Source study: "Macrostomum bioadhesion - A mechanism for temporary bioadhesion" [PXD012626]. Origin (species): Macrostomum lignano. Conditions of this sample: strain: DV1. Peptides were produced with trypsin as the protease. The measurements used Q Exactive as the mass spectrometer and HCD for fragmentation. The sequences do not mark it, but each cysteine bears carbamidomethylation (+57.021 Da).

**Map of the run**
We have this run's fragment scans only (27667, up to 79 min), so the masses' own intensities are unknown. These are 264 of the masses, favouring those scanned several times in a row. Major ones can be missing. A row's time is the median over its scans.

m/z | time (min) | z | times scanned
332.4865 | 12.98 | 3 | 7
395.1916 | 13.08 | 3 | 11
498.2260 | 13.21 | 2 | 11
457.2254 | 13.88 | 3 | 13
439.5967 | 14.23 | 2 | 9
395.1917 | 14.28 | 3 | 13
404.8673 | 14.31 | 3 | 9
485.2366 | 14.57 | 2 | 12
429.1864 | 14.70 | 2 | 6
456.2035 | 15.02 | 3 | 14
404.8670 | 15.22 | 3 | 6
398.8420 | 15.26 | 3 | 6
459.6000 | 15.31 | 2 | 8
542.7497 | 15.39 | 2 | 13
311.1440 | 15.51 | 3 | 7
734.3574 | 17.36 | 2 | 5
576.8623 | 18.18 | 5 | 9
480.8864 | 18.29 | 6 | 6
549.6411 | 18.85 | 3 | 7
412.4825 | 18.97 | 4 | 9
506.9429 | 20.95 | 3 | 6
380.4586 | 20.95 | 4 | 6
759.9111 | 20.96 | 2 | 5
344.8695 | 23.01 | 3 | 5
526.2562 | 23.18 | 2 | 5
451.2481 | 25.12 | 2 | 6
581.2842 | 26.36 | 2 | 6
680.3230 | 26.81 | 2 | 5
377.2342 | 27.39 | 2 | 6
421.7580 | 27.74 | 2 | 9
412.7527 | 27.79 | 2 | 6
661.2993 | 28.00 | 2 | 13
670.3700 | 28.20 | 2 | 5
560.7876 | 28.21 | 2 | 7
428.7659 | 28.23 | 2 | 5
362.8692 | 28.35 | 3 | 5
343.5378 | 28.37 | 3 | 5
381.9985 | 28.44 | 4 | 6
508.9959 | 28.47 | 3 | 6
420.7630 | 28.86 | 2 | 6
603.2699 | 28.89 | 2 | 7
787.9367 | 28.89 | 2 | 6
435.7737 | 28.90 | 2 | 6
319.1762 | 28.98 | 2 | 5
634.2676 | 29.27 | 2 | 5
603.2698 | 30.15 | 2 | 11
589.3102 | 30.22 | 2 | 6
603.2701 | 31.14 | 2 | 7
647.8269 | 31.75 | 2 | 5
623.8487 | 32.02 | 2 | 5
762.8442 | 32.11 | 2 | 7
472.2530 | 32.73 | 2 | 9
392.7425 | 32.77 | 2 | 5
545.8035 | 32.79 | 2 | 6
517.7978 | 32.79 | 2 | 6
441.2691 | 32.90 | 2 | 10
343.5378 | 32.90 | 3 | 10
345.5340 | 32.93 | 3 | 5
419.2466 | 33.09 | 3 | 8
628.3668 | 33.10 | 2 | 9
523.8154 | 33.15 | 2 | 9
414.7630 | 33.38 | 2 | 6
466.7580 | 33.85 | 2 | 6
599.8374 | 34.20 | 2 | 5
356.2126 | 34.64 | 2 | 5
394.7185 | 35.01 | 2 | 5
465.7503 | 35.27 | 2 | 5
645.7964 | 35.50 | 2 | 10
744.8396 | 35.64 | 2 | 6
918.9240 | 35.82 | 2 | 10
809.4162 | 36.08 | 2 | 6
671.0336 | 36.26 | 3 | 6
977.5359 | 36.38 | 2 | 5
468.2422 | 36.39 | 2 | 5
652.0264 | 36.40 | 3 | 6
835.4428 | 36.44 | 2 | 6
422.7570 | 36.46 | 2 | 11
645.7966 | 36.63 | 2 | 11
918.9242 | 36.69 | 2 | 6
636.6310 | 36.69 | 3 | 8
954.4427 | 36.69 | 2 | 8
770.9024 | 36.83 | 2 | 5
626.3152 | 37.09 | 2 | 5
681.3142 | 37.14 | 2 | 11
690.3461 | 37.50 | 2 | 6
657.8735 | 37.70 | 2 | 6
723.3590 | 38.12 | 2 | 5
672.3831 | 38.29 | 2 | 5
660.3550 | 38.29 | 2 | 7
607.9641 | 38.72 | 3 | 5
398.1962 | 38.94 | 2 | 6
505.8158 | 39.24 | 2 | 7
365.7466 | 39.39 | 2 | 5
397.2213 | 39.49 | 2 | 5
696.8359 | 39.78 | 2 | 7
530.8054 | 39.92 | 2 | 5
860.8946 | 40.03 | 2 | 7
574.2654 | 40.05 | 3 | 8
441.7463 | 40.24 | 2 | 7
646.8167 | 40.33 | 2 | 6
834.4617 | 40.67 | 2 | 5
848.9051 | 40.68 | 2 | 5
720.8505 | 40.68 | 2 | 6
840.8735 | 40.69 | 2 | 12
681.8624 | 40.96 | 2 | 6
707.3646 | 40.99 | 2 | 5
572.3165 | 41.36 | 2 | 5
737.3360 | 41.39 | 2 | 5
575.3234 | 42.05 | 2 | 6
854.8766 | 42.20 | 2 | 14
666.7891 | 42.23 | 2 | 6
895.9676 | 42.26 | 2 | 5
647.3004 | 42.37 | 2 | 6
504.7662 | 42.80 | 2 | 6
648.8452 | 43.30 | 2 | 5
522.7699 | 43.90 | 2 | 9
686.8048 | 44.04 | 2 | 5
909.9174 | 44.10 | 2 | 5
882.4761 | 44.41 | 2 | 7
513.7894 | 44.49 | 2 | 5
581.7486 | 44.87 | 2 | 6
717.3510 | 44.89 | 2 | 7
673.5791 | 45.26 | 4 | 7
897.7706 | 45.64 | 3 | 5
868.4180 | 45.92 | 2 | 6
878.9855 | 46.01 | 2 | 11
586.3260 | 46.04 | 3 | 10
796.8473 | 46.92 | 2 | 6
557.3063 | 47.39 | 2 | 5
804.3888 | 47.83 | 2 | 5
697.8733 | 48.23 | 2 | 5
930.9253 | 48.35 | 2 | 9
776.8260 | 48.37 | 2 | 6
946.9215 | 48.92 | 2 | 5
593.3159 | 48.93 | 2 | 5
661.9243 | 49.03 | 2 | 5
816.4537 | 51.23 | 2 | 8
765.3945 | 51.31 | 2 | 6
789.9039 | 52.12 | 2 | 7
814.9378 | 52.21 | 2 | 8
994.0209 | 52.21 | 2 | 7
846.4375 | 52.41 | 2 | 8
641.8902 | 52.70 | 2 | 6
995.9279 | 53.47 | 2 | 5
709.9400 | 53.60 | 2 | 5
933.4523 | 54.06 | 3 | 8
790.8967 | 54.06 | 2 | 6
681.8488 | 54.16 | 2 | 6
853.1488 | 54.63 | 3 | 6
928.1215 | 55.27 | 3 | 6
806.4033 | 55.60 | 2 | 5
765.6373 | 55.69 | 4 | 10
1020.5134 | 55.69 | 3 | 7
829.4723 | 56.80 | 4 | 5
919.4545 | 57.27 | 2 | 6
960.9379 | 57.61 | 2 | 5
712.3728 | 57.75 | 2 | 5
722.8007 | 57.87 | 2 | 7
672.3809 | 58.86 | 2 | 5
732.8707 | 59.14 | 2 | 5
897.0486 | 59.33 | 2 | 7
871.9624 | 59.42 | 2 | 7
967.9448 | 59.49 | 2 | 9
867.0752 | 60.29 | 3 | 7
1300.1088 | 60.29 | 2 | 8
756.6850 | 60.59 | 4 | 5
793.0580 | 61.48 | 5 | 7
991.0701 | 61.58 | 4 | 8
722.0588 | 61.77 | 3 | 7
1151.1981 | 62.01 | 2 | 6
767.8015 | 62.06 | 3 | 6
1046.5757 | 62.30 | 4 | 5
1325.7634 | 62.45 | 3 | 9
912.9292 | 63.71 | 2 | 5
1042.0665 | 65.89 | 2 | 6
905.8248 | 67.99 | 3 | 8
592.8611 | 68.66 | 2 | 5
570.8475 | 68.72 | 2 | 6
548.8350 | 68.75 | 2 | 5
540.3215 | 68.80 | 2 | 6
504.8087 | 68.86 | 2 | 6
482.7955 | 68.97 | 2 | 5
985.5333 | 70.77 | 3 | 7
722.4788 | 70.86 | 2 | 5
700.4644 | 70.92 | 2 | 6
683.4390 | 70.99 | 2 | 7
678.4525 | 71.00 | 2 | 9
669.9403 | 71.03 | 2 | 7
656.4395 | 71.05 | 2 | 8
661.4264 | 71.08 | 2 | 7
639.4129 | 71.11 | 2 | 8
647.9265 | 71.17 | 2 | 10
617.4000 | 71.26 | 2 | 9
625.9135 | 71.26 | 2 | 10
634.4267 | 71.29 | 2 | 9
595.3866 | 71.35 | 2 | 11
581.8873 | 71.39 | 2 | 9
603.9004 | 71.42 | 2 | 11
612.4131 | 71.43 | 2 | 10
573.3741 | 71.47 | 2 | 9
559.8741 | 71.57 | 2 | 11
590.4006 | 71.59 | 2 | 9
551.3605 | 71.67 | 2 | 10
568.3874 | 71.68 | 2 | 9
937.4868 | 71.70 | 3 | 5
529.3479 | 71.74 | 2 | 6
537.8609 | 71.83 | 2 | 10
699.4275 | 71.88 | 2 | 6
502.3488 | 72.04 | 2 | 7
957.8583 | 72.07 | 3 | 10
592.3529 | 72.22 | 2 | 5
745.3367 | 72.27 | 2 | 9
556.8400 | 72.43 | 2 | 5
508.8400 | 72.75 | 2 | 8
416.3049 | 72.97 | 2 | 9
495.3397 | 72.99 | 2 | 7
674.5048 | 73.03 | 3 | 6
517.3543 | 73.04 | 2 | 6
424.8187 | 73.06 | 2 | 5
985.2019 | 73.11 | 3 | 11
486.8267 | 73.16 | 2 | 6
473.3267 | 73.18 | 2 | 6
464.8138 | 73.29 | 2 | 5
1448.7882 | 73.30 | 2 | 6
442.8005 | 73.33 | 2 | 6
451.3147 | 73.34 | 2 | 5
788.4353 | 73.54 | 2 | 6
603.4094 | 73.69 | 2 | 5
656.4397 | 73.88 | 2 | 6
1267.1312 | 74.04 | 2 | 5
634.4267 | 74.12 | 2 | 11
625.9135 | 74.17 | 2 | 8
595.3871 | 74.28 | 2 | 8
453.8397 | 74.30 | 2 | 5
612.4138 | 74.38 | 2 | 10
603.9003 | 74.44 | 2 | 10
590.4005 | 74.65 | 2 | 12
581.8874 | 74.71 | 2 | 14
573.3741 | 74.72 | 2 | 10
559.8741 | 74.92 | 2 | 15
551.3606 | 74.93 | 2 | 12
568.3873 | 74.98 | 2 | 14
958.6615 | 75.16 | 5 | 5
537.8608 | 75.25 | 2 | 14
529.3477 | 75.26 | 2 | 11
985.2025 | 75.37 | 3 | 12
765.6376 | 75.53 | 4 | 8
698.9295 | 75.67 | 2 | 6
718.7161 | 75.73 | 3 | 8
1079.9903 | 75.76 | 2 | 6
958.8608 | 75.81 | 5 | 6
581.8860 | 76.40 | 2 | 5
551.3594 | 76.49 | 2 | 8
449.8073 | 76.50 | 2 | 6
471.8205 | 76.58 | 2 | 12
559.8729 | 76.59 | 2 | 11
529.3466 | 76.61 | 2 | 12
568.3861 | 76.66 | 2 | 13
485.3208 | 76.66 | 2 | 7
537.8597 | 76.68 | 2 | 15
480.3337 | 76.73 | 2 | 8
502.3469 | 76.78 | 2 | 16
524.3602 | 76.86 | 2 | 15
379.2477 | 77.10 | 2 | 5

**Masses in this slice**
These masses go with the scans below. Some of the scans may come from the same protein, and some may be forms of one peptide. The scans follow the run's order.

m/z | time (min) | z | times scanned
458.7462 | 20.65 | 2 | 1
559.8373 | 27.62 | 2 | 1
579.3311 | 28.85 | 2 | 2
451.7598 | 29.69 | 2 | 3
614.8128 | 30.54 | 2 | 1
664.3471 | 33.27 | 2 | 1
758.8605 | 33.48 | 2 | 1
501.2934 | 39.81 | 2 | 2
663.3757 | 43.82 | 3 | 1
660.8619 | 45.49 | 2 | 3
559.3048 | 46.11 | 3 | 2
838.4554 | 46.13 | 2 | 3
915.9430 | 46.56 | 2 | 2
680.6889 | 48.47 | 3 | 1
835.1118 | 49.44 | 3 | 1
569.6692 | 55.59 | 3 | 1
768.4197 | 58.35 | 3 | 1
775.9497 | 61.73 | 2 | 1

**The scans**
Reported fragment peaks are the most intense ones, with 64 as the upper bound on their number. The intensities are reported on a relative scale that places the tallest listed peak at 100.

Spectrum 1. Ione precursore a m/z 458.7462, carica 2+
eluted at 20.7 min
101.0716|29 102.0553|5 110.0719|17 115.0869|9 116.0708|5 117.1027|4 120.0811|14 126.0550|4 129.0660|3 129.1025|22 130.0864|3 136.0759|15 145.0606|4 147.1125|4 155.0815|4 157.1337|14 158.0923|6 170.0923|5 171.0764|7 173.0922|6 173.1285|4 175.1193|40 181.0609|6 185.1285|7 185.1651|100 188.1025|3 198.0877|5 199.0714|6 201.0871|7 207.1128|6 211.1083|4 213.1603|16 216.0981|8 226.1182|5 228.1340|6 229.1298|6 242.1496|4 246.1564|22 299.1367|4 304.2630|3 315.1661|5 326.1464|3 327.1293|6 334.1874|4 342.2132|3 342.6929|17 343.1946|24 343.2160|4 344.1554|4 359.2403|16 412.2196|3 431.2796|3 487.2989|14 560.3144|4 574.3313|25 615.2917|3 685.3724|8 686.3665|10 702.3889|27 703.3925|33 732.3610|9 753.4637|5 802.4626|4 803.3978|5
ID: LAGDQLGSR (confidence 0.75)
Protein: Twinfilin (A0A1I8HUN6), if the peptide is right
Fragment annotation:
  101.0716 immonium Q
  157.1337 a2
  158.0923 y1-NH3
  175.1193 y1
  185.1285 b2
  242.1496 b3
  560.3144 y5
  732.3610 y7
  803.3978 y8
Another precursor seems to contribute: LVQSGAIAR/2 at m/z 457.77, with b2 213.1603, y2 246.1564, y3 359.2403, y5 487.2989, y6 574.3313, y7 702.3889

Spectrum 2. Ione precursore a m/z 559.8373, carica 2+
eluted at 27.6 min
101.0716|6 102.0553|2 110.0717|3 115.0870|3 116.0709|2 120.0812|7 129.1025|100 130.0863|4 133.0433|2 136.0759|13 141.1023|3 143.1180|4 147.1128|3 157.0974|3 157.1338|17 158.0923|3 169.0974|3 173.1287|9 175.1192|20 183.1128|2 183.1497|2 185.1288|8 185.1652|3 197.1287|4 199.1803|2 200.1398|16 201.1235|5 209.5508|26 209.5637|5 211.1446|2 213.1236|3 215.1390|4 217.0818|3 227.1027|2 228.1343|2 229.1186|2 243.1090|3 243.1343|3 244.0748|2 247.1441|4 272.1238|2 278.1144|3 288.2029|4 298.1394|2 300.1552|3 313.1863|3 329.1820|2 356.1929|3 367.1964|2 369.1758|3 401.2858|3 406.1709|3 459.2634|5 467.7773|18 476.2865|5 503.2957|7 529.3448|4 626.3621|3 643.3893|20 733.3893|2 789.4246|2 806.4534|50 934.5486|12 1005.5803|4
ID: LAKYNQLLR (confidence 0.99)
Protein: Enolase (A0A1I8GJC7)
Fragment annotation:
  101.0716 immonium Q
  136.0759 immonium Y
  157.1338 a2
  158.0923 y1-NH3
  175.1192 y1
  185.1288 b2
  200.1398 internal AK
  243.1090 internal NQ
  278.1144 internal YN
  288.2029 y2
  356.1929 internal NQL
  401.2858 y3
  406.1709 internal YNQ
  459.2634 b4-NH3
  467.7773 y7(2+)
  476.2865 b4
  503.2957 y8(2+)
  529.3448 y4
  626.3621 y5-NH3
  643.3893 y5
  789.4246 y6-NH3
  806.4534 y6
  934.5486 y7
  1005.5803 y8

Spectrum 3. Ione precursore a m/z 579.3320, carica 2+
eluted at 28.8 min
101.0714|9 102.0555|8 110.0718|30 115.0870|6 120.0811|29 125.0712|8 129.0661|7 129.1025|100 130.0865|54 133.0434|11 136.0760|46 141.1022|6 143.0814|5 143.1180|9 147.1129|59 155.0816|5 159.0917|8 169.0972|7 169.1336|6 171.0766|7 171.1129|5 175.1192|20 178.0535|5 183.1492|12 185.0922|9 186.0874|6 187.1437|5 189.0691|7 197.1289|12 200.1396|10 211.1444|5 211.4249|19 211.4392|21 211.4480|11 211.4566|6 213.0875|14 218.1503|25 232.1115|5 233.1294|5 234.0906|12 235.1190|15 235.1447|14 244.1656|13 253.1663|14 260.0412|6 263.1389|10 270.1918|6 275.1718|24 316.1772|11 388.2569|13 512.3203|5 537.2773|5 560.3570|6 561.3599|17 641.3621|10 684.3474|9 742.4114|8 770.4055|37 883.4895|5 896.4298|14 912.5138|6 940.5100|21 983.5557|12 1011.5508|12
ID: LRIEEELGAK (confidence 0.99)
Protein: Enolase (A0A1I8GJC7)
Fragment annotation:
  102.0555 immonium E
  129.1025 y1-H2O
  130.0865 y1-NH3
  147.1129 y1
  200.1396 y2-H2O
  218.1503 y2
  253.1663 b2-NH3
  270.1918 b2
  275.1718 y3
  388.2569 y4
  512.3203 b4
  641.3621 b5
  742.4114 a6
  770.4055 b6
  883.4895 b7
  912.5138 a8
  940.5100 b8
  983.5557 a9
  1011.5508 b9

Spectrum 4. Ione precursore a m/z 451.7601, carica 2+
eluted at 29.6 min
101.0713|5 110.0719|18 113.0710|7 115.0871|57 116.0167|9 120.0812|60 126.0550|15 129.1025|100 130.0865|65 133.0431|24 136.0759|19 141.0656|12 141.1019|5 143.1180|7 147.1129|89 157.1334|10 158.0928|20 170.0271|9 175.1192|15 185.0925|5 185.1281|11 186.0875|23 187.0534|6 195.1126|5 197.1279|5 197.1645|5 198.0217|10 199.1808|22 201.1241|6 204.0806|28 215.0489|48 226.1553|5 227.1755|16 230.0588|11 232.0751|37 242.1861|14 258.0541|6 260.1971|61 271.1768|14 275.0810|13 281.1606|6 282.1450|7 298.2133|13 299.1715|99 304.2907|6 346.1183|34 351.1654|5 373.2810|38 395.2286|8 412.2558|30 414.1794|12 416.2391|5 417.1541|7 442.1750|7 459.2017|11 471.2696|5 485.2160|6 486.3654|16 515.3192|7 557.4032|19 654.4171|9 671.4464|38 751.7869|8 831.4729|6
ID: ACNALLLK (confidence 0.99)
Protein: Enolase (A0A1I8GJC7)
Fragment annotation:
  129.1025 y1-H2O
  130.0865 y1-NH3
  133.0431 immonium C(cam)
  147.1129 y1
  204.0806 a2
  232.0751 b2
  242.1861 y2-H2O
  260.1971 y2
  298.2133 internal ALL
  299.1715 internal NAL
  346.1183 b3
  373.2810 y3
  412.2558 internal NALL
  416.2391 y7(2+)
  417.1541 b4
  459.2017 internal CNAL
  486.3654 y4
  557.4032 y5
  654.4171 y6-NH3
  671.4464 y6
  831.4729 y7

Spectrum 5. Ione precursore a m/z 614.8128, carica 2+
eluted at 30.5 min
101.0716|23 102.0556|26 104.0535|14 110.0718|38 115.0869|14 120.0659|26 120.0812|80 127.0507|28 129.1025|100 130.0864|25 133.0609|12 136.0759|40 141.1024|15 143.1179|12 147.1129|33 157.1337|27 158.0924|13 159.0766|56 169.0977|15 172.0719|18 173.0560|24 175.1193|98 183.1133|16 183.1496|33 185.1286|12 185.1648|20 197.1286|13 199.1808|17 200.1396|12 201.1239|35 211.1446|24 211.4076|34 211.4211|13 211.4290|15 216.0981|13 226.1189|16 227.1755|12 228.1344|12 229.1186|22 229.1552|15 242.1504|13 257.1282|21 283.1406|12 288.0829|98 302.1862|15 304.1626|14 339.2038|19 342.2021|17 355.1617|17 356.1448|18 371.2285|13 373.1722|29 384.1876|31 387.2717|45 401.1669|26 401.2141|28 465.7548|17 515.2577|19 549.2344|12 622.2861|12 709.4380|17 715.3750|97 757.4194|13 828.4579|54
ID: GDDLLVTNPER (confidence 0.99)
Protein: Enolase (A0A1I8GJC7)
Fragment annotation:
  102.0556 immonium E
  158.0924 y1-NH3
  173.0560 b2
  175.1193 y1
  288.0829 b3
  304.1626 y2
  342.2021 internal DLL
  373.1722 a4
  384.1876 y3-NH3
  401.1669 b4
  401.2141 y3
  515.2577 y4
  715.3750 y6
  828.4579 y7

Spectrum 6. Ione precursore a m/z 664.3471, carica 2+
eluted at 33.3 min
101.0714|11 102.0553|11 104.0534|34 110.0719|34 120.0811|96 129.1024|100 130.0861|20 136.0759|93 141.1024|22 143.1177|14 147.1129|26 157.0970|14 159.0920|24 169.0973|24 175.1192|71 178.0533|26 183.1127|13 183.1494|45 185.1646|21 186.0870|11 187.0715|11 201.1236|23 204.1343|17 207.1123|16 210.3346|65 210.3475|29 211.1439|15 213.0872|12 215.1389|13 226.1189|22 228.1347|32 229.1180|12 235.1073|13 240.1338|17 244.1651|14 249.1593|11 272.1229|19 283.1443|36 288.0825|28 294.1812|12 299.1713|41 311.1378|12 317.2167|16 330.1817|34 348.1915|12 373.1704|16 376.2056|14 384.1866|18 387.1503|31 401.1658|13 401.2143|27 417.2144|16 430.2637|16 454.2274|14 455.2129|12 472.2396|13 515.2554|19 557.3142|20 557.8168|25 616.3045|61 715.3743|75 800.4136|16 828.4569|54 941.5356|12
Against scan 5, the neutral mass is about 99.07 Da heavier. Shared peaks include that scan's y1, y3, y4, y6 and y7. Moved by the same mass: scan 5's b2 to 272.1229 (b3 here), b3 to 387.1503 (b4 here).
ID: VGDDLLVTNPER (confidence 0.99)
Protein: Enolase (A0A1I8GJC7)
Fragment annotation:
  102.0553 immonium E
  129.1024 a2
  157.0970 b2
  175.1192 y1
  272.1229 b3
  288.0825 internal GDD
  384.1866 y3-NH3
  387.1503 b4
  401.1658 internal GDDL
  401.2143 y3
  515.2554 y4
  616.3045 y5
  715.3743 y6
  828.4569 y7
  941.5356 y8

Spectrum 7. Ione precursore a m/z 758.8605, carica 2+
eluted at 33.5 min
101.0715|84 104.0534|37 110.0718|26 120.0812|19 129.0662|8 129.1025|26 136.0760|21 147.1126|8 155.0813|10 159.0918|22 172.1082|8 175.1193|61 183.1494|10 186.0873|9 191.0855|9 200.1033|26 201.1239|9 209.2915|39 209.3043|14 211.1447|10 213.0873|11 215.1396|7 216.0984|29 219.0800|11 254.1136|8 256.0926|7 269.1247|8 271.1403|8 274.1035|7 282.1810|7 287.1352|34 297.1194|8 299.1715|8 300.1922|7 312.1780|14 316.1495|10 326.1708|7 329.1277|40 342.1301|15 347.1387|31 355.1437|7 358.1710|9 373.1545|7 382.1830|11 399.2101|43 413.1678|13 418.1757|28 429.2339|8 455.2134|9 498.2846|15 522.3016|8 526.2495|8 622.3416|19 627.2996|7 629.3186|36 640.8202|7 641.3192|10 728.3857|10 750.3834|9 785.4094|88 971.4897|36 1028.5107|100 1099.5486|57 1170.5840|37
ID: MSQAAGWGVMVSHR (confidence 0.99)
Protein: Enolase (A0A1I8GJC7)
Fragment annotation:
  101.0715 immonium Q
  104.0534 immonium M
  110.0718 immonium H
  129.0662 internal AG
  159.0918 immonium W
  172.1082 internal QA-CO
  175.1193 y1
  191.0855 a2
  200.1033 internal QA
  216.0984 internal SQ
  219.0800 b2
  269.1247 internal SQA-H2O
  271.1403 internal QAA
  287.1352 internal SQA
  312.1780 y2
  329.1277 b3-H2O
  347.1387 b3
  358.1710 internal SQAA
  382.1830 y3-NH3
  399.2101 y3
  418.1757 b4
  629.3186 y5
  640.8202 y12-H2O(2+)
  641.3192 y12-H2O(2+)+i
  728.3857 y6
  785.4094 y7
  971.4897 y8
  1028.5107 y9
  1099.5486 y10
  1170.5840 y11

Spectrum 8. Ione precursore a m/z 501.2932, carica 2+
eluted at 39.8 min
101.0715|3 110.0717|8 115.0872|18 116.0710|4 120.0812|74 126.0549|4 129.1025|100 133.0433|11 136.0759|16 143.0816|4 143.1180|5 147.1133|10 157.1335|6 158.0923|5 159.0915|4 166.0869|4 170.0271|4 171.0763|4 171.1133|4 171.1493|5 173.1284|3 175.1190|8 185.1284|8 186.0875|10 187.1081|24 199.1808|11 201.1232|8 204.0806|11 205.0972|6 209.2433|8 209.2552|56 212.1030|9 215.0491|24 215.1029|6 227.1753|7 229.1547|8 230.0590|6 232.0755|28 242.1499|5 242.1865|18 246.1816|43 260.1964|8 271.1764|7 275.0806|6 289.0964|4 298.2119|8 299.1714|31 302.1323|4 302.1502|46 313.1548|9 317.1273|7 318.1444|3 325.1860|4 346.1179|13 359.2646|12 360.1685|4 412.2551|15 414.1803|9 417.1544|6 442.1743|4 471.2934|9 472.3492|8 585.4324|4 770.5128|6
Compared with scan 4, the neutral mass is about 99.07 Da heavier. Shared peaks include scan 4's b2, b3 and b4. Shifted by that mass: that scan's y1 to 246.1816 (y2 here), y2 to 359.2646 (y3 here), y3 to 472.3492 (y4 here), y4 to 585.4324 (y5 here), y6 to 770.5128 (y7 here).
ID: ACNALLLKV (confidence 0.99)
Protein: Enolase (A0A1I8GJC7)
Fragment annotation:
  133.0433 immonium C(cam)
  204.0806 a2
  229.1547 y2-NH3
  232.0755 b2
  246.1816 y2
  346.1179 b3
  359.2646 y3
  417.1544 b4
  472.3492 y4
  585.4324 y5
  770.5128 y7

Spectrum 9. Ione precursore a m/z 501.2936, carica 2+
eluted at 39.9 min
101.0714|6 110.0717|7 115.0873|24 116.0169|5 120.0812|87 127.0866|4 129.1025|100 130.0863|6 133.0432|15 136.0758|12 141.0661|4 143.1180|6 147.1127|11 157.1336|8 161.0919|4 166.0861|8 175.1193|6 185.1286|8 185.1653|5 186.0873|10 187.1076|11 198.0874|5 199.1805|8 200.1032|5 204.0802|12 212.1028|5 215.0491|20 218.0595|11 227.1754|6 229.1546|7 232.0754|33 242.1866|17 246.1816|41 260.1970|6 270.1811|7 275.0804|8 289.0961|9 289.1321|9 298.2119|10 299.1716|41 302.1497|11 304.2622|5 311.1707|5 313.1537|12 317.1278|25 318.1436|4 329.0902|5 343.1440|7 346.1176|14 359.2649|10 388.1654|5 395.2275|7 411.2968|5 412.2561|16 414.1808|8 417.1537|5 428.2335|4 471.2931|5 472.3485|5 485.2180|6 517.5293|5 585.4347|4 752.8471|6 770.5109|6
The same precursor as scan 8 and at about the same time. Recurring here: that scan's b2, b3, b4, y2, y3, y4, y5 and y7.
ID: ACNALLLKV (confidence 0.99)
Protein: Enolase (A0A1I8GJC7)
Fragment annotation:
  133.0432 immonium C(cam)
  204.0802 a2
  229.1546 y2-NH3
  232.0754 b2
  246.1816 y2
  329.0902 b3-NH3
  346.1176 b3
  359.2649 y3
  417.1537 b4
  472.3485 y4
  585.4347 y5
  770.5109 y7

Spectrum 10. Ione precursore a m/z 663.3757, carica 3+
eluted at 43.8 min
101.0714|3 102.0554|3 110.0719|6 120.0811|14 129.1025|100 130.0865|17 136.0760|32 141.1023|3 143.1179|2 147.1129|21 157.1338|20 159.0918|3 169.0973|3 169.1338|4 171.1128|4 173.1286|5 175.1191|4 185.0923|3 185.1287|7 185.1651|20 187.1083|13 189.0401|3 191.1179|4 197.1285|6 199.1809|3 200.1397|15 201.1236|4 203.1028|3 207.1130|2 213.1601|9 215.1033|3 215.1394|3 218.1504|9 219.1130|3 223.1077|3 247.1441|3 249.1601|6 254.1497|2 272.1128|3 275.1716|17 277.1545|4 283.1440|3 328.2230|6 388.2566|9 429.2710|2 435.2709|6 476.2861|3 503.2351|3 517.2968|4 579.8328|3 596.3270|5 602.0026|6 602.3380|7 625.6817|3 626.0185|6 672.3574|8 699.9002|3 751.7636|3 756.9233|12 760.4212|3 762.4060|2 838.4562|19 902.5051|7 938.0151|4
Compared with scan 3, this peptide measures about 830.46 Da heavier. Recurring here: scan 3's y1, y2, y3 and y4.
ID: LAKYNQLLRIEEELGAK (confidence 0.99)
Protein: Enolase (A0A1I8GJC7)
Fragment annotation:
  101.0714 immonium Q
  102.0554 immonium E
  129.1025 y1-H2O
  130.0865 y1-NH3
  136.0760 immonium Y
  147.1129 y1
  157.1338 a2
  185.1287 b2
  200.1397 y2-H2O
  201.1236 y2-NH3
  218.1504 y2
  275.1716 y3
  388.2566 y4
  476.2861 b4
  517.2968 y5
  602.0026 y15(3+)
  602.3380 y15(3+)+i
  625.6817 y16(3+)
  626.0185 y16(3+)+i
  699.9002 y12(2+)
  756.9233 y13(2+)
  838.4562 y14(2+)
  902.5051 y15(2+)
  938.0151 y16(2+)

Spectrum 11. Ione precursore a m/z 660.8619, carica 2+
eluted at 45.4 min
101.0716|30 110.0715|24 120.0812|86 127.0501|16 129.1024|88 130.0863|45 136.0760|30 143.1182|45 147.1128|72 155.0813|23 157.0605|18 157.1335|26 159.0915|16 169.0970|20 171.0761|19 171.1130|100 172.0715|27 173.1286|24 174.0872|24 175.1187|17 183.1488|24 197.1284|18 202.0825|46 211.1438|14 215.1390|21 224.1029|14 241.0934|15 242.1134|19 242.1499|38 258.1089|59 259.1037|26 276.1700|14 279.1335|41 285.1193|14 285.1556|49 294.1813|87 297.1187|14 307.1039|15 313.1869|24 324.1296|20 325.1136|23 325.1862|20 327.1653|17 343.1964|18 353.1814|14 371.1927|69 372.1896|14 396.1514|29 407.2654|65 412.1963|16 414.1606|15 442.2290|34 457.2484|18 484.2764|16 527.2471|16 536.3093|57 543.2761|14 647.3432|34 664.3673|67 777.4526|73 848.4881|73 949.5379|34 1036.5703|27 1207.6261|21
ID: not identified

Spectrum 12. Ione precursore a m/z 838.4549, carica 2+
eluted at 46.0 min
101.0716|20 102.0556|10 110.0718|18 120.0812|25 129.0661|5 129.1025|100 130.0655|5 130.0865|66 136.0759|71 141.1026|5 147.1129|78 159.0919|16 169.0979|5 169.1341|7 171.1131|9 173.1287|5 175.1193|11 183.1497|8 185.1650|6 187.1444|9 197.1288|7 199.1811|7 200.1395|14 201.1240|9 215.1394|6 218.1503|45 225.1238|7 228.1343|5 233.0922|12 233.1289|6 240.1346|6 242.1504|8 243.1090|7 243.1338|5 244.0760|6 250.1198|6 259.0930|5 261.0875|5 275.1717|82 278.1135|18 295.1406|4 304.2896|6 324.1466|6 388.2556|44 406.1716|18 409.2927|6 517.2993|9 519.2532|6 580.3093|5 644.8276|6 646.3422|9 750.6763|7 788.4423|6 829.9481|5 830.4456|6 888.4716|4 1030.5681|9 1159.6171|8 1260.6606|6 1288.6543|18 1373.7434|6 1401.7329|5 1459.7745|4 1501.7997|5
Compared with scan 10, this peptide measures about 312.21 Da lighter. The peaks in common include that scan's y1, y2, y3, y4 and y5.
ID: YNQLLRIEEELGAK (confidence 0.99)
Protein: Enolase (A0A1I8GJC7)
Fragment annotation:
  101.0716 immonium Q
  102.0556 immonium E
  129.0661 internal GA
  129.1025 y1-H2O
  130.0865 y1-NH3
  136.0759 immonium Y
  147.1129 y1
  171.1131 internal LG
  200.1395 y2-H2O
  201.1240 y2-NH3
  215.1394 internal IE-CO
  218.1503 y2
  225.1238 internal IE-H2O
  242.1504 internal QL
  243.1090 internal NQ
  243.1338 internal IE
  250.1198 a2
  259.0930 internal EE
  261.0875 b2-NH3
  275.1717 y3
  278.1135 b2
  388.2556 y4
  406.1716 b3
  517.2993 y5
  519.2532 b4
  580.3093 b9(2+)
  644.8276 b10(2+)
  646.3422 y6
  788.4423 b6
  829.9481 precursor-NH3(2+)
  830.4456 precursor-NH3(2+)+i
  888.4716 y8
  1030.5681 b8
  1159.6171 b9
  1260.6606 a10
  1288.6543 b10
  1373.7434 a11
  1401.7329 b11

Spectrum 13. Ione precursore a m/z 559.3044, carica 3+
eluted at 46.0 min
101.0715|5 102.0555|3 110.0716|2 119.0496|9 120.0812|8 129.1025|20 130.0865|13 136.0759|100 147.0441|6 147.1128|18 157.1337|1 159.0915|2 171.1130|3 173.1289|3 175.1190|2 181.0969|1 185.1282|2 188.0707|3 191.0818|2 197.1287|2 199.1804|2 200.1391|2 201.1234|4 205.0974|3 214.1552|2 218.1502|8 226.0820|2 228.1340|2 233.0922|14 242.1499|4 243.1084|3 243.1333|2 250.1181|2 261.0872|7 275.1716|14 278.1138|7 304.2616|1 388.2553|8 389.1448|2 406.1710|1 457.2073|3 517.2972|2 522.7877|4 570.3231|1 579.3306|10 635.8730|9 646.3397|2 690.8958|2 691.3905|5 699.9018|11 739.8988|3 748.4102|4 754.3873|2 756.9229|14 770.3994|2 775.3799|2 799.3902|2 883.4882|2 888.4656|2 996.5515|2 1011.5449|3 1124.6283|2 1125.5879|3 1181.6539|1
The same neutral mass as scan 12, at another charge and at about the same time. The peaks in common include scan 12's b3, y1, y2, y3, y4, y5, y6 and y8.
ID: YNQLLRIEEELGAK (confidence 0.99)
Protein: Enolase (A0A1I8GJC7)
Fragment annotation:
  101.0715 immonium Q
  102.0555 immonium E
  129.1025 y1-H2O
  130.0865 y1-NH3
  136.0759 immonium Y
  147.1128 y1
  171.1130 internal LG
  200.1391 y2-H2O
  201.1234 y2-NH3
  214.1552 internal QL-CO
  218.1502 y2
  242.1499 internal QL
  243.1084 internal NQ
  243.1333 internal IE
  250.1181 a2
  261.0872 b2-NH3
  275.1716 y3
  278.1138 b2
  388.2553 y4
  389.1448 b3-NH3
  406.1710 b3
  517.2972 y5
  522.7877 y9(2+)
  570.3231 y10-H2O(2+)
  579.3306 y10(2+)
  635.8730 y11(2+)
  646.3397 y6
  690.8958 y12-H2O(2+)
  691.3905 y12-NH3(2+)
  699.9018 y12(2+)
  748.4102 y13-NH3(2+)
  756.9229 y13(2+)
  775.3799 y7
  888.4656 y8

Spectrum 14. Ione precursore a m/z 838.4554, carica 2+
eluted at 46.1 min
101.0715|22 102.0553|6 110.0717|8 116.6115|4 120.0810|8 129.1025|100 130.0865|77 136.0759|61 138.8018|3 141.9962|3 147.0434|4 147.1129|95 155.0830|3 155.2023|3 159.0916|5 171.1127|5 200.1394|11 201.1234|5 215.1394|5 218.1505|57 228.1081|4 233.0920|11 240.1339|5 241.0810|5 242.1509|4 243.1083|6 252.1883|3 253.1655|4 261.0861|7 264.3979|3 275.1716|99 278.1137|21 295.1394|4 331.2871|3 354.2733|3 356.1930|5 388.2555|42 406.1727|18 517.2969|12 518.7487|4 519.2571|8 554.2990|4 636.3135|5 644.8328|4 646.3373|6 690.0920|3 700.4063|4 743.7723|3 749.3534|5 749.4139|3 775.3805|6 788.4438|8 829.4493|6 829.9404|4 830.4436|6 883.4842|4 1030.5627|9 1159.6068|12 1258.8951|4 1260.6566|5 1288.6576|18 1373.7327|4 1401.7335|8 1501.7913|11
Same precursor as scan 12 and at about the same time. Shared peaks include scan 12's b10(2+), b11, y1, y2, y3, y4, y5 and y6.
ID: YNQLLRIEEELGAK (confidence 0.99)
Protein: Enolase (A0A1I8GJC7)
Fragment annotation:
  101.0715 immonium Q
  102.0553 immonium E
  129.1025 y1-H2O
  130.0865 y1-NH3
  136.0759 immonium Y
  147.1129 y1
  171.1127 internal LG
  200.1394 y2-H2O
  201.1234 y2-NH3
  218.1505 y2
  242.1509 internal QL
  243.1083 internal NQ
  261.0861 b2-NH3
  275.1716 y3
  278.1137 b2
  356.1930 internal NQL
  388.2555 y4
  406.1727 b3
  517.2969 y5
  519.2571 b4
  636.3135 b10-NH3(2+)
  644.8328 b10(2+)
  646.3373 y6
  775.3805 y7
  788.4438 b6
  829.4493 precursor-H2O(2+)
  829.9404 precursor-NH3(2+)
  830.4436 precursor-NH3(2+)+i
  1030.5627 b8
  1159.6068 b9
  1260.6566 a10
  1288.6576 b10
  1401.7335 b11

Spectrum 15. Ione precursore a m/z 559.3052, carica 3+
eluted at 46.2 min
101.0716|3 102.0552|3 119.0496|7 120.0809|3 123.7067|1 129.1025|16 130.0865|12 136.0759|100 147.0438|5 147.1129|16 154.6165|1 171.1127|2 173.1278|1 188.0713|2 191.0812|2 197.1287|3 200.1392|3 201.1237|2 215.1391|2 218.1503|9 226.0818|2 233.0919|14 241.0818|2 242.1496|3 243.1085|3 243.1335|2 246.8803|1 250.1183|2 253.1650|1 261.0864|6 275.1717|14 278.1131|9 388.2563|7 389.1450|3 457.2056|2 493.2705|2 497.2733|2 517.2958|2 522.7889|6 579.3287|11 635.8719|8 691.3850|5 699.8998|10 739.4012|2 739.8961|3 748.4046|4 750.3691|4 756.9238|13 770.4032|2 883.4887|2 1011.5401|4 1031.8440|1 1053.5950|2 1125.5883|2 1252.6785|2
Same neutral mass as scan 12, at another charge and at about the same time. The peaks in common include that scan's b2, y1, y2, y3, y4 and y5.
ID: YNQLLRIEEELGAK (confidence 0.99)
Protein: Enolase (A0A1I8GJC7)
Fragment annotation:
  101.0716 immonium Q
  102.0552 immonium E
  129.1025 y1-H2O
  130.0865 y1-NH3
  136.0759 immonium Y
  147.1129 y1
  171.1127 internal LG
  200.1392 y2-H2O
  201.1237 y2-NH3
  215.1391 internal IE-CO
  218.1503 y2
  242.1496 internal QL
  243.1085 internal NQ
  243.1335 internal IE
  250.1183 a2
  261.0864 b2-NH3
  275.1717 y3
  278.1131 b2
  388.2563 y4
  389.1450 b3-NH3
  517.2958 y5
  522.7889 y9(2+)
  579.3287 y10(2+)
  635.8719 y11(2+)
  691.3850 y12-NH3(2+)
  699.8998 y12(2+)
  748.4046 y13-NH3(2+)
  756.9238 y13(2+)

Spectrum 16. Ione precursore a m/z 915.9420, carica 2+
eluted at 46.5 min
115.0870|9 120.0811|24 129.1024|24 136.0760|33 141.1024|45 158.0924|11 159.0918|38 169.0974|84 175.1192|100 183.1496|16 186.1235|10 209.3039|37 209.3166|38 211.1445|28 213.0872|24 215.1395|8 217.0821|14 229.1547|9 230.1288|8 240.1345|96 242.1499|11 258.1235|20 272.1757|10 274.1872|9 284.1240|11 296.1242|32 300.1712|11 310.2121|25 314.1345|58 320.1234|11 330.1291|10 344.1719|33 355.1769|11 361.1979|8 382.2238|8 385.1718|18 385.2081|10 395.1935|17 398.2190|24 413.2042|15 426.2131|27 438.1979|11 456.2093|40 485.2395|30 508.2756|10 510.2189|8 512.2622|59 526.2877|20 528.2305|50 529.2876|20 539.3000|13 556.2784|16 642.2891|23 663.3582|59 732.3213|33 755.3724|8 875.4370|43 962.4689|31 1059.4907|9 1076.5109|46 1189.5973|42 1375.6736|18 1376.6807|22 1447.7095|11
ID: TDPAAWLNSPDGANFVR (confidence 0.99)
Protein: Glycosyl hydrolase family 13 catalytic domain-containing protein (BOX15_Mlig034295g1, A0A267EXJ6)
Fragment annotation:
  120.0811 immonium F
  158.0924 y1-NH3
  159.0918 immonium W
  175.1192 y1
  217.0821 b2
  240.1345 internal PAA
  274.1872 y2
  284.1240 internal DPA
  296.1242 b3-H2O
  314.1345 b3
  385.1718 b4
  426.2131 internal PAAW
  438.1979 b5-H2O
  456.2093 b5
  539.3000 internal PAAWL
  642.2891 b6
  663.3582 y6
  755.3724 b7
  875.4370 y8
  962.4689 y9
  1059.4907 y10-NH3
  1076.5109 y10
  1189.5973 y11
  1375.6736 y12
  1376.6807 y12+i

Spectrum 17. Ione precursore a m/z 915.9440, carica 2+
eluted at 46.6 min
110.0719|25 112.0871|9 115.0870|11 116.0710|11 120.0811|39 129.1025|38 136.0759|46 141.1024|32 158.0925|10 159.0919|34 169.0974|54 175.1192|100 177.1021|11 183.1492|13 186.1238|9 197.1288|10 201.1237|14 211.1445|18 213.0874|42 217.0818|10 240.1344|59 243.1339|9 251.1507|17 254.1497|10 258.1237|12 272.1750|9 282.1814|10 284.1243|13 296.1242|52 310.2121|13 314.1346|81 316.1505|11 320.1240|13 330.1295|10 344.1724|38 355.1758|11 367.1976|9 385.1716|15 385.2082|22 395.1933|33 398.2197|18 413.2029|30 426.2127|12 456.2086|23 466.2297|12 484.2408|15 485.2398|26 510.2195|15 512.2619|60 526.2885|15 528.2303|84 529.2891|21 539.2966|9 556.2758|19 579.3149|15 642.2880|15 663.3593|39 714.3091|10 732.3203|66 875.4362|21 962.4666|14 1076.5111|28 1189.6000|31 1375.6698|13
The same precursor as scan 16 and at about the same time. Recurring here: scan 16's b6, y1, y6, y8, y9, y10, y11 and y12.
ID: TDPAAWLNSPDGANFVR (confidence 0.99)
Protein: Glycosyl hydrolase family 13 catalytic domain-containing protein (BOX15_Mlig034295g1, A0A267EXJ6)
Fragment annotation:
  112.0871 immonium R-NH3
  120.0811 immonium F
  158.0925 y1-NH3
  159.0919 immonium W
  175.1192 y1
  217.0818 b2
  240.1344 internal PAA
  284.1243 internal DPA
  296.1242 b3-H2O
  314.1346 b3
  385.1716 b4
  426.2127 internal PAAW
  456.2086 b5
  539.2966 internal PAAWL
  642.2880 b6
  663.3593 y6
  875.4362 y8
  962.4666 y9
  1076.5111 y10
  1189.6000 y11
  1375.6698 y12

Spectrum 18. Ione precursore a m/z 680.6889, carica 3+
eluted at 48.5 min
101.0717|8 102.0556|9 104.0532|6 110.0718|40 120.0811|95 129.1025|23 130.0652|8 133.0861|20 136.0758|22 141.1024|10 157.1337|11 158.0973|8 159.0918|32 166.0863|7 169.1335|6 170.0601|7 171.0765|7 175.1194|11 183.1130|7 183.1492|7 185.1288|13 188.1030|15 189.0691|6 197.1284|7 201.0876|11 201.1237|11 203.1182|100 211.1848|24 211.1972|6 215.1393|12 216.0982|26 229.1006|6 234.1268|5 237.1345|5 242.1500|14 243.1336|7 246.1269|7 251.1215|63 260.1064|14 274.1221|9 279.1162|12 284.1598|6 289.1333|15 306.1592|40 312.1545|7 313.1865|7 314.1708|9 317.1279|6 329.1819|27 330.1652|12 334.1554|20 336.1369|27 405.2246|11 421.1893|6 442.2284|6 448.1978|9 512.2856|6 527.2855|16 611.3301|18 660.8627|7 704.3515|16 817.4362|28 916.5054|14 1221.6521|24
ID: FMGALAEVPAHVLGAQCIR (confidence 0.99)
Protein: Acetyl-CoA acetyltransferase (BOX15_Mlig033308g1, A0A267H8V0)
Fragment annotation:
  101.0717 immonium Q
  102.0556 immonium E
  104.0532 immonium M
  110.0718 immonium H
  120.0811 immonium F
  175.1194 y1
  242.1500 internal GAL
  251.1215 a2
  260.1064 internal MGA
  279.1162 b2
  313.1865 internal GALA
  314.1708 internal LAE
  336.1369 b3
  405.2246 internal VPAH
  527.2855 y9(2+)
  611.3301 y11(2+)
  660.8627 y12(2+)
  704.3515 y6
  817.4362 y7
  916.5054 y8
  1221.6521 y11

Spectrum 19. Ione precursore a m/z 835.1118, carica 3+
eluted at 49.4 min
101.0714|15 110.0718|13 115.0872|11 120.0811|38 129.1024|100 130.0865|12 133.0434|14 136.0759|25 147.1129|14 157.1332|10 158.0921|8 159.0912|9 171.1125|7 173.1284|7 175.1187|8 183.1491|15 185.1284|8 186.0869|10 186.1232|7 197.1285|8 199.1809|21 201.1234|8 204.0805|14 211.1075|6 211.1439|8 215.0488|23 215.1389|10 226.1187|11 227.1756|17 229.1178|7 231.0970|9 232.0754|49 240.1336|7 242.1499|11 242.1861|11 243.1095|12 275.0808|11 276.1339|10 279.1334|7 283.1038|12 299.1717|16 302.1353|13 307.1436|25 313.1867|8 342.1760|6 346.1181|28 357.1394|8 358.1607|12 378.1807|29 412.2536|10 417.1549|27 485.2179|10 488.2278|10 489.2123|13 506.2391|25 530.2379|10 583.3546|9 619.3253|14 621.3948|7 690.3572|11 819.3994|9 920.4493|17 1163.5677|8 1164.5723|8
ID: ACNALLLKVNQIGSVTEAIQACK at M+2 (confidence 0.85); or ACNALLLKVN[+0.9840]QIGSVTEAIQACK at M+1 (confidence 0.10)
Protein: Enolase (A0A1I8GJC7)
Fragment annotation under the best match:
  101.0714 immonium Q
  129.1024 y1-H2O
  130.0865 y1-NH3
  133.0434 immonium C(cam)
  147.1129 y1
  204.0805 a2
  232.0754 b2
  299.1717 internal NAL
  302.1353 internal TEA
  307.1436 y2
  313.1867 internal AIQ
  342.1760 internal VNQ
  346.1181 b3
  378.1807 y3
  412.2536 internal NALL
  417.1549 b4
  488.2278 y4-H2O
  489.2123 y4-NH3
  506.2391 y4
  530.2379 b5
  619.3253 y5
  690.3572 y6
  819.3994 y7
  920.4493 y8
  1163.5677 y11
  1164.5723 y11+i

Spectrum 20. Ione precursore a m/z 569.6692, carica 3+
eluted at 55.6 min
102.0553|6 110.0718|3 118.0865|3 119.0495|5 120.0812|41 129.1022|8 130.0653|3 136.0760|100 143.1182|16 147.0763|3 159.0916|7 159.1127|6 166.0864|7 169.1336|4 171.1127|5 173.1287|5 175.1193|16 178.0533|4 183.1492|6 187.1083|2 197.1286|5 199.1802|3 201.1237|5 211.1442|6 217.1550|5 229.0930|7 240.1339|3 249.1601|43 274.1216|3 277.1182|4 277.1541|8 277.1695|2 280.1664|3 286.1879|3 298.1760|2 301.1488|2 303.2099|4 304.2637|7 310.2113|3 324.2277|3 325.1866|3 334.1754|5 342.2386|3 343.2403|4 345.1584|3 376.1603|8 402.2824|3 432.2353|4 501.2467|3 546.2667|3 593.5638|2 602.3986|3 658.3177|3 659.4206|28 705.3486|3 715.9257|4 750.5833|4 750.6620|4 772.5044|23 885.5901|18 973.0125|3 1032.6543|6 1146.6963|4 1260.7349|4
ID: YLGINNFLLGSLVKR (confidence 0.99)
Protein: Glycosyl hydrolase family 13 catalytic domain-containing protein (BOX15_Mlig034295g1, A0A267EXJ6)
Fragment annotation:
  120.0812 immonium F
  136.0760 immonium Y
  143.1182 internal LG-CO
  171.1127 internal LG
  173.1287 internal SL-CO
  175.1193 y1
  201.1237 internal SL
  229.0930 internal NN
  249.1601 a2
  277.1541 b2
  286.1879 y2-NH3
  303.2099 y2
  334.1754 b3
  376.1603 internal NNF
  402.2824 y3
  602.3986 y5
  658.3177 b6-NH3
  659.4206 y6
  715.9257 y13(2+)
  772.5044 y7
  885.5901 y8
  1032.6543 y9
  1146.6963 y10
  1260.7349 y11

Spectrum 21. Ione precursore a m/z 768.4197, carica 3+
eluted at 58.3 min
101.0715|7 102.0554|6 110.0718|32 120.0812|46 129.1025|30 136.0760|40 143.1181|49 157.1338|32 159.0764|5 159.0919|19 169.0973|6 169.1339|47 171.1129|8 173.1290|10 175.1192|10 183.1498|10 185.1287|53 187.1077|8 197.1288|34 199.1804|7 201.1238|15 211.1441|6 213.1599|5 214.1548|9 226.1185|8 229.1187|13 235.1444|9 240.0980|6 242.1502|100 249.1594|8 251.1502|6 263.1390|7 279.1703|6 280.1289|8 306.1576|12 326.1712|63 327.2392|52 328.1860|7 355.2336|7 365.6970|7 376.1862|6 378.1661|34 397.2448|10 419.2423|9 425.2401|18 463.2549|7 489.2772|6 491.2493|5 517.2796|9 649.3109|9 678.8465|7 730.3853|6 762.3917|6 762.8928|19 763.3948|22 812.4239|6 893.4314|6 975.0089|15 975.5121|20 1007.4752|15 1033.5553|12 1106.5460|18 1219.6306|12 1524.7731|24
ID: LAGIPVEVPAHLVNMLCGSGLR (confidence 0.99)
Protein: Acetyl-CoA acetyltransferase (BOX15_Mlig033308g1, A0A267H8V0)
Fragment annotation:
  102.0554 immonium E
  110.0718 immonium H
  157.1338 a2
  175.1192 y1
  185.1287 b2
  214.1548 a3
  242.1502 b3
  306.1576 internal PAH
  326.1712 internal PVE
  327.2392 a4
  328.1860 internal VEV
  355.2336 b4
  419.2423 internal PAHL
  425.2401 internal PVEV
  489.2772 y5
  649.3109 y6
  678.8465 y12(2+)
  762.3917 y7
  762.8928 y14(2+)
  763.3948 y14(2+)+i
  812.4239 y15(2+)
  893.4314 y8
  975.0089 y18(2+)
  975.5121 y18(2+)+i
  1007.4752 y9
  1106.5460 y10
  1219.6306 y11
  1524.7731 y14

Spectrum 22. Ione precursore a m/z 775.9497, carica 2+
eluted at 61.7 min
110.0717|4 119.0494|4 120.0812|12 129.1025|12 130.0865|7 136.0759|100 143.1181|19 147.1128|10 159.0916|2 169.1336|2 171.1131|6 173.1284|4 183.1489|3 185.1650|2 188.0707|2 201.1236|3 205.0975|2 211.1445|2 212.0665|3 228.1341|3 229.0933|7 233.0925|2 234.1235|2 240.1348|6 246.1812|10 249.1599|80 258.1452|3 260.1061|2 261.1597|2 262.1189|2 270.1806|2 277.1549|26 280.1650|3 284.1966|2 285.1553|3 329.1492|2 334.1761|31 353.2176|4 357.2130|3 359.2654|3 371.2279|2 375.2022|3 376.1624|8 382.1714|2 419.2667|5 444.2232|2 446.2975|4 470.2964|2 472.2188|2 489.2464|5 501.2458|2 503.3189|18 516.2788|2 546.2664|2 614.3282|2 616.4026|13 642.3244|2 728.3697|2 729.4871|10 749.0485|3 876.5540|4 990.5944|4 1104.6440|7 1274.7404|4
Relative to scan 20, this peptide measures about 156.10 Da lighter. The peaks in common include that scan's b2 and b3. Shifted by that mass: scan 20's y2 to 147.1128 (y1 here), y3 to 246.1812 (y2 here), y5 to 446.2975 (y4 here), y6 to 503.3189 (y5 here), y7 to 616.4026 (y6 here).
ID: YLGINNFLLGSLVK (confidence 0.99)
Protein: Glycosyl hydrolase family 13 catalytic domain-containing protein (BOX15_Mlig034295g1, A0A267EXJ6)
Fragment annotation:
  120.0812 immonium F
  129.1025 y1-H2O
  130.0865 y1-NH3
  136.0759 immonium Y
  143.1181 internal LG-CO
  147.1128 y1
  171.1131 internal LG
  173.1284 internal SL-CO
  201.1236 internal SL
  228.1341 internal IN
  229.0933 internal NN
  234.1235 internal NF-CO
  240.1348 internal LGS-H2O
  246.1812 y2
  249.1599 a2
  258.1452 internal LGS
  261.1597 internal FL
  262.1189 internal NF
  277.1549 b2
  284.1966 internal LGI
  285.1553 internal GIN
  334.1761 b3
  357.2130 internal GSLV
  359.2654 y3
  371.2279 internal LLGS
  375.2022 internal NFL
  376.1624 internal NNF
  446.2975 y4
  489.2464 internal INNF
  503.3189 y5
  616.4026 y6
  729.4871 y7
  876.5540 y8
  990.5944 y9
  1104.6440 y10
  1274.7404 y12

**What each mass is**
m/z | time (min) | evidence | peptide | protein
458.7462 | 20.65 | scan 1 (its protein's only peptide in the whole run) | LAGDQLGSR (uncertain) | Twinfilin (A0A1I8HUN6), if the peptide is right (rests on one peptide)
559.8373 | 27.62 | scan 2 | LAKYNQLLR | Enolase (A0A1I8GJC7)
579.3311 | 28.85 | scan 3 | LRIEEELGAK | Enolase (A0A1I8GJC7)
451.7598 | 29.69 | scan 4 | ACNALLLK | Enolase (A0A1I8GJC7)
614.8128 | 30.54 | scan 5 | GDDLLVTNPER | Enolase (A0A1I8GJC7)
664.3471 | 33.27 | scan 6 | VGDDLLVTNPER | Enolase (A0A1I8GJC7)
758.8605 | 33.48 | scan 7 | MSQAAGWGVMVSHR | Enolase (A0A1I8GJC7)
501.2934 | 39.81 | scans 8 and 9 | ACNALLLKV | Enolase (A0A1I8GJC7)
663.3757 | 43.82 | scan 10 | LAKYNQLLRIEEELGAK | Enolase (A0A1I8GJC7)
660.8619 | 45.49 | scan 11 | not assigned | -
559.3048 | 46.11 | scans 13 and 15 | YNQLLRIEEELGAK | Enolase (A0A1I8GJC7)
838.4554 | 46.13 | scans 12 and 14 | YNQLLRIEEELGAK | Enolase (A0A1I8GJC7)
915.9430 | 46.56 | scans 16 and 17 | TDPAAWLNSPDGANFVR | Glycosyl hydrolase family 13 catalytic domain-containing protein (A0A267EXJ6)
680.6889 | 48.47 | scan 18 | FMGALAEVPAHVLGAQCIR | Acetyl-CoA acetyltransferase (A0A267H8V0)
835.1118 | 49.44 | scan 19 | ACNALLLKVNQIGSVTEAIQACK at M+2 | Enolase (A0A1I8GJC7)
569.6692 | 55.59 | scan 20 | YLGINNFLLGSLVKR | Glycosyl hydrolase family 13 catalytic domain-containing protein (A0A267EXJ6)
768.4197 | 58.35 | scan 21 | LAGIPVEVPAHLVNMLCGSGLR | Acetyl-CoA acetyltransferase (A0A267H8V0)
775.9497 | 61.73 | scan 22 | YLGINNFLLGSLVK | Glycosyl hydrolase family 13 catalytic domain-containing protein (A0A267EXJ6)

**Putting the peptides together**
- Scans 2, 3, 4, 5, 6, 7, 8, 9, 10, 12, 13, 14, 15 and 19: 10 peptides of Enolase (A0A1I8GJC7). These scans cover residues 316-327, 336-372 and 404-420 of its 433 residues.
- Scans 16, 17, 20 and 22: 3 peptides of Glycosyl hydrolase family 13 catalytic domain-containing protein (BOX15_Mlig034295g1, A0A267EXJ6). These scans cover residues 220-234 and 390-406 of its 717 residues.
- Scans 18 and 21: 2 peptides of Acetyl-CoA acetyltransferase (BOX15_Mlig033308g1, A0A267H8V0). These scans cover residues 38-56 and 94-115 of its 422 residues.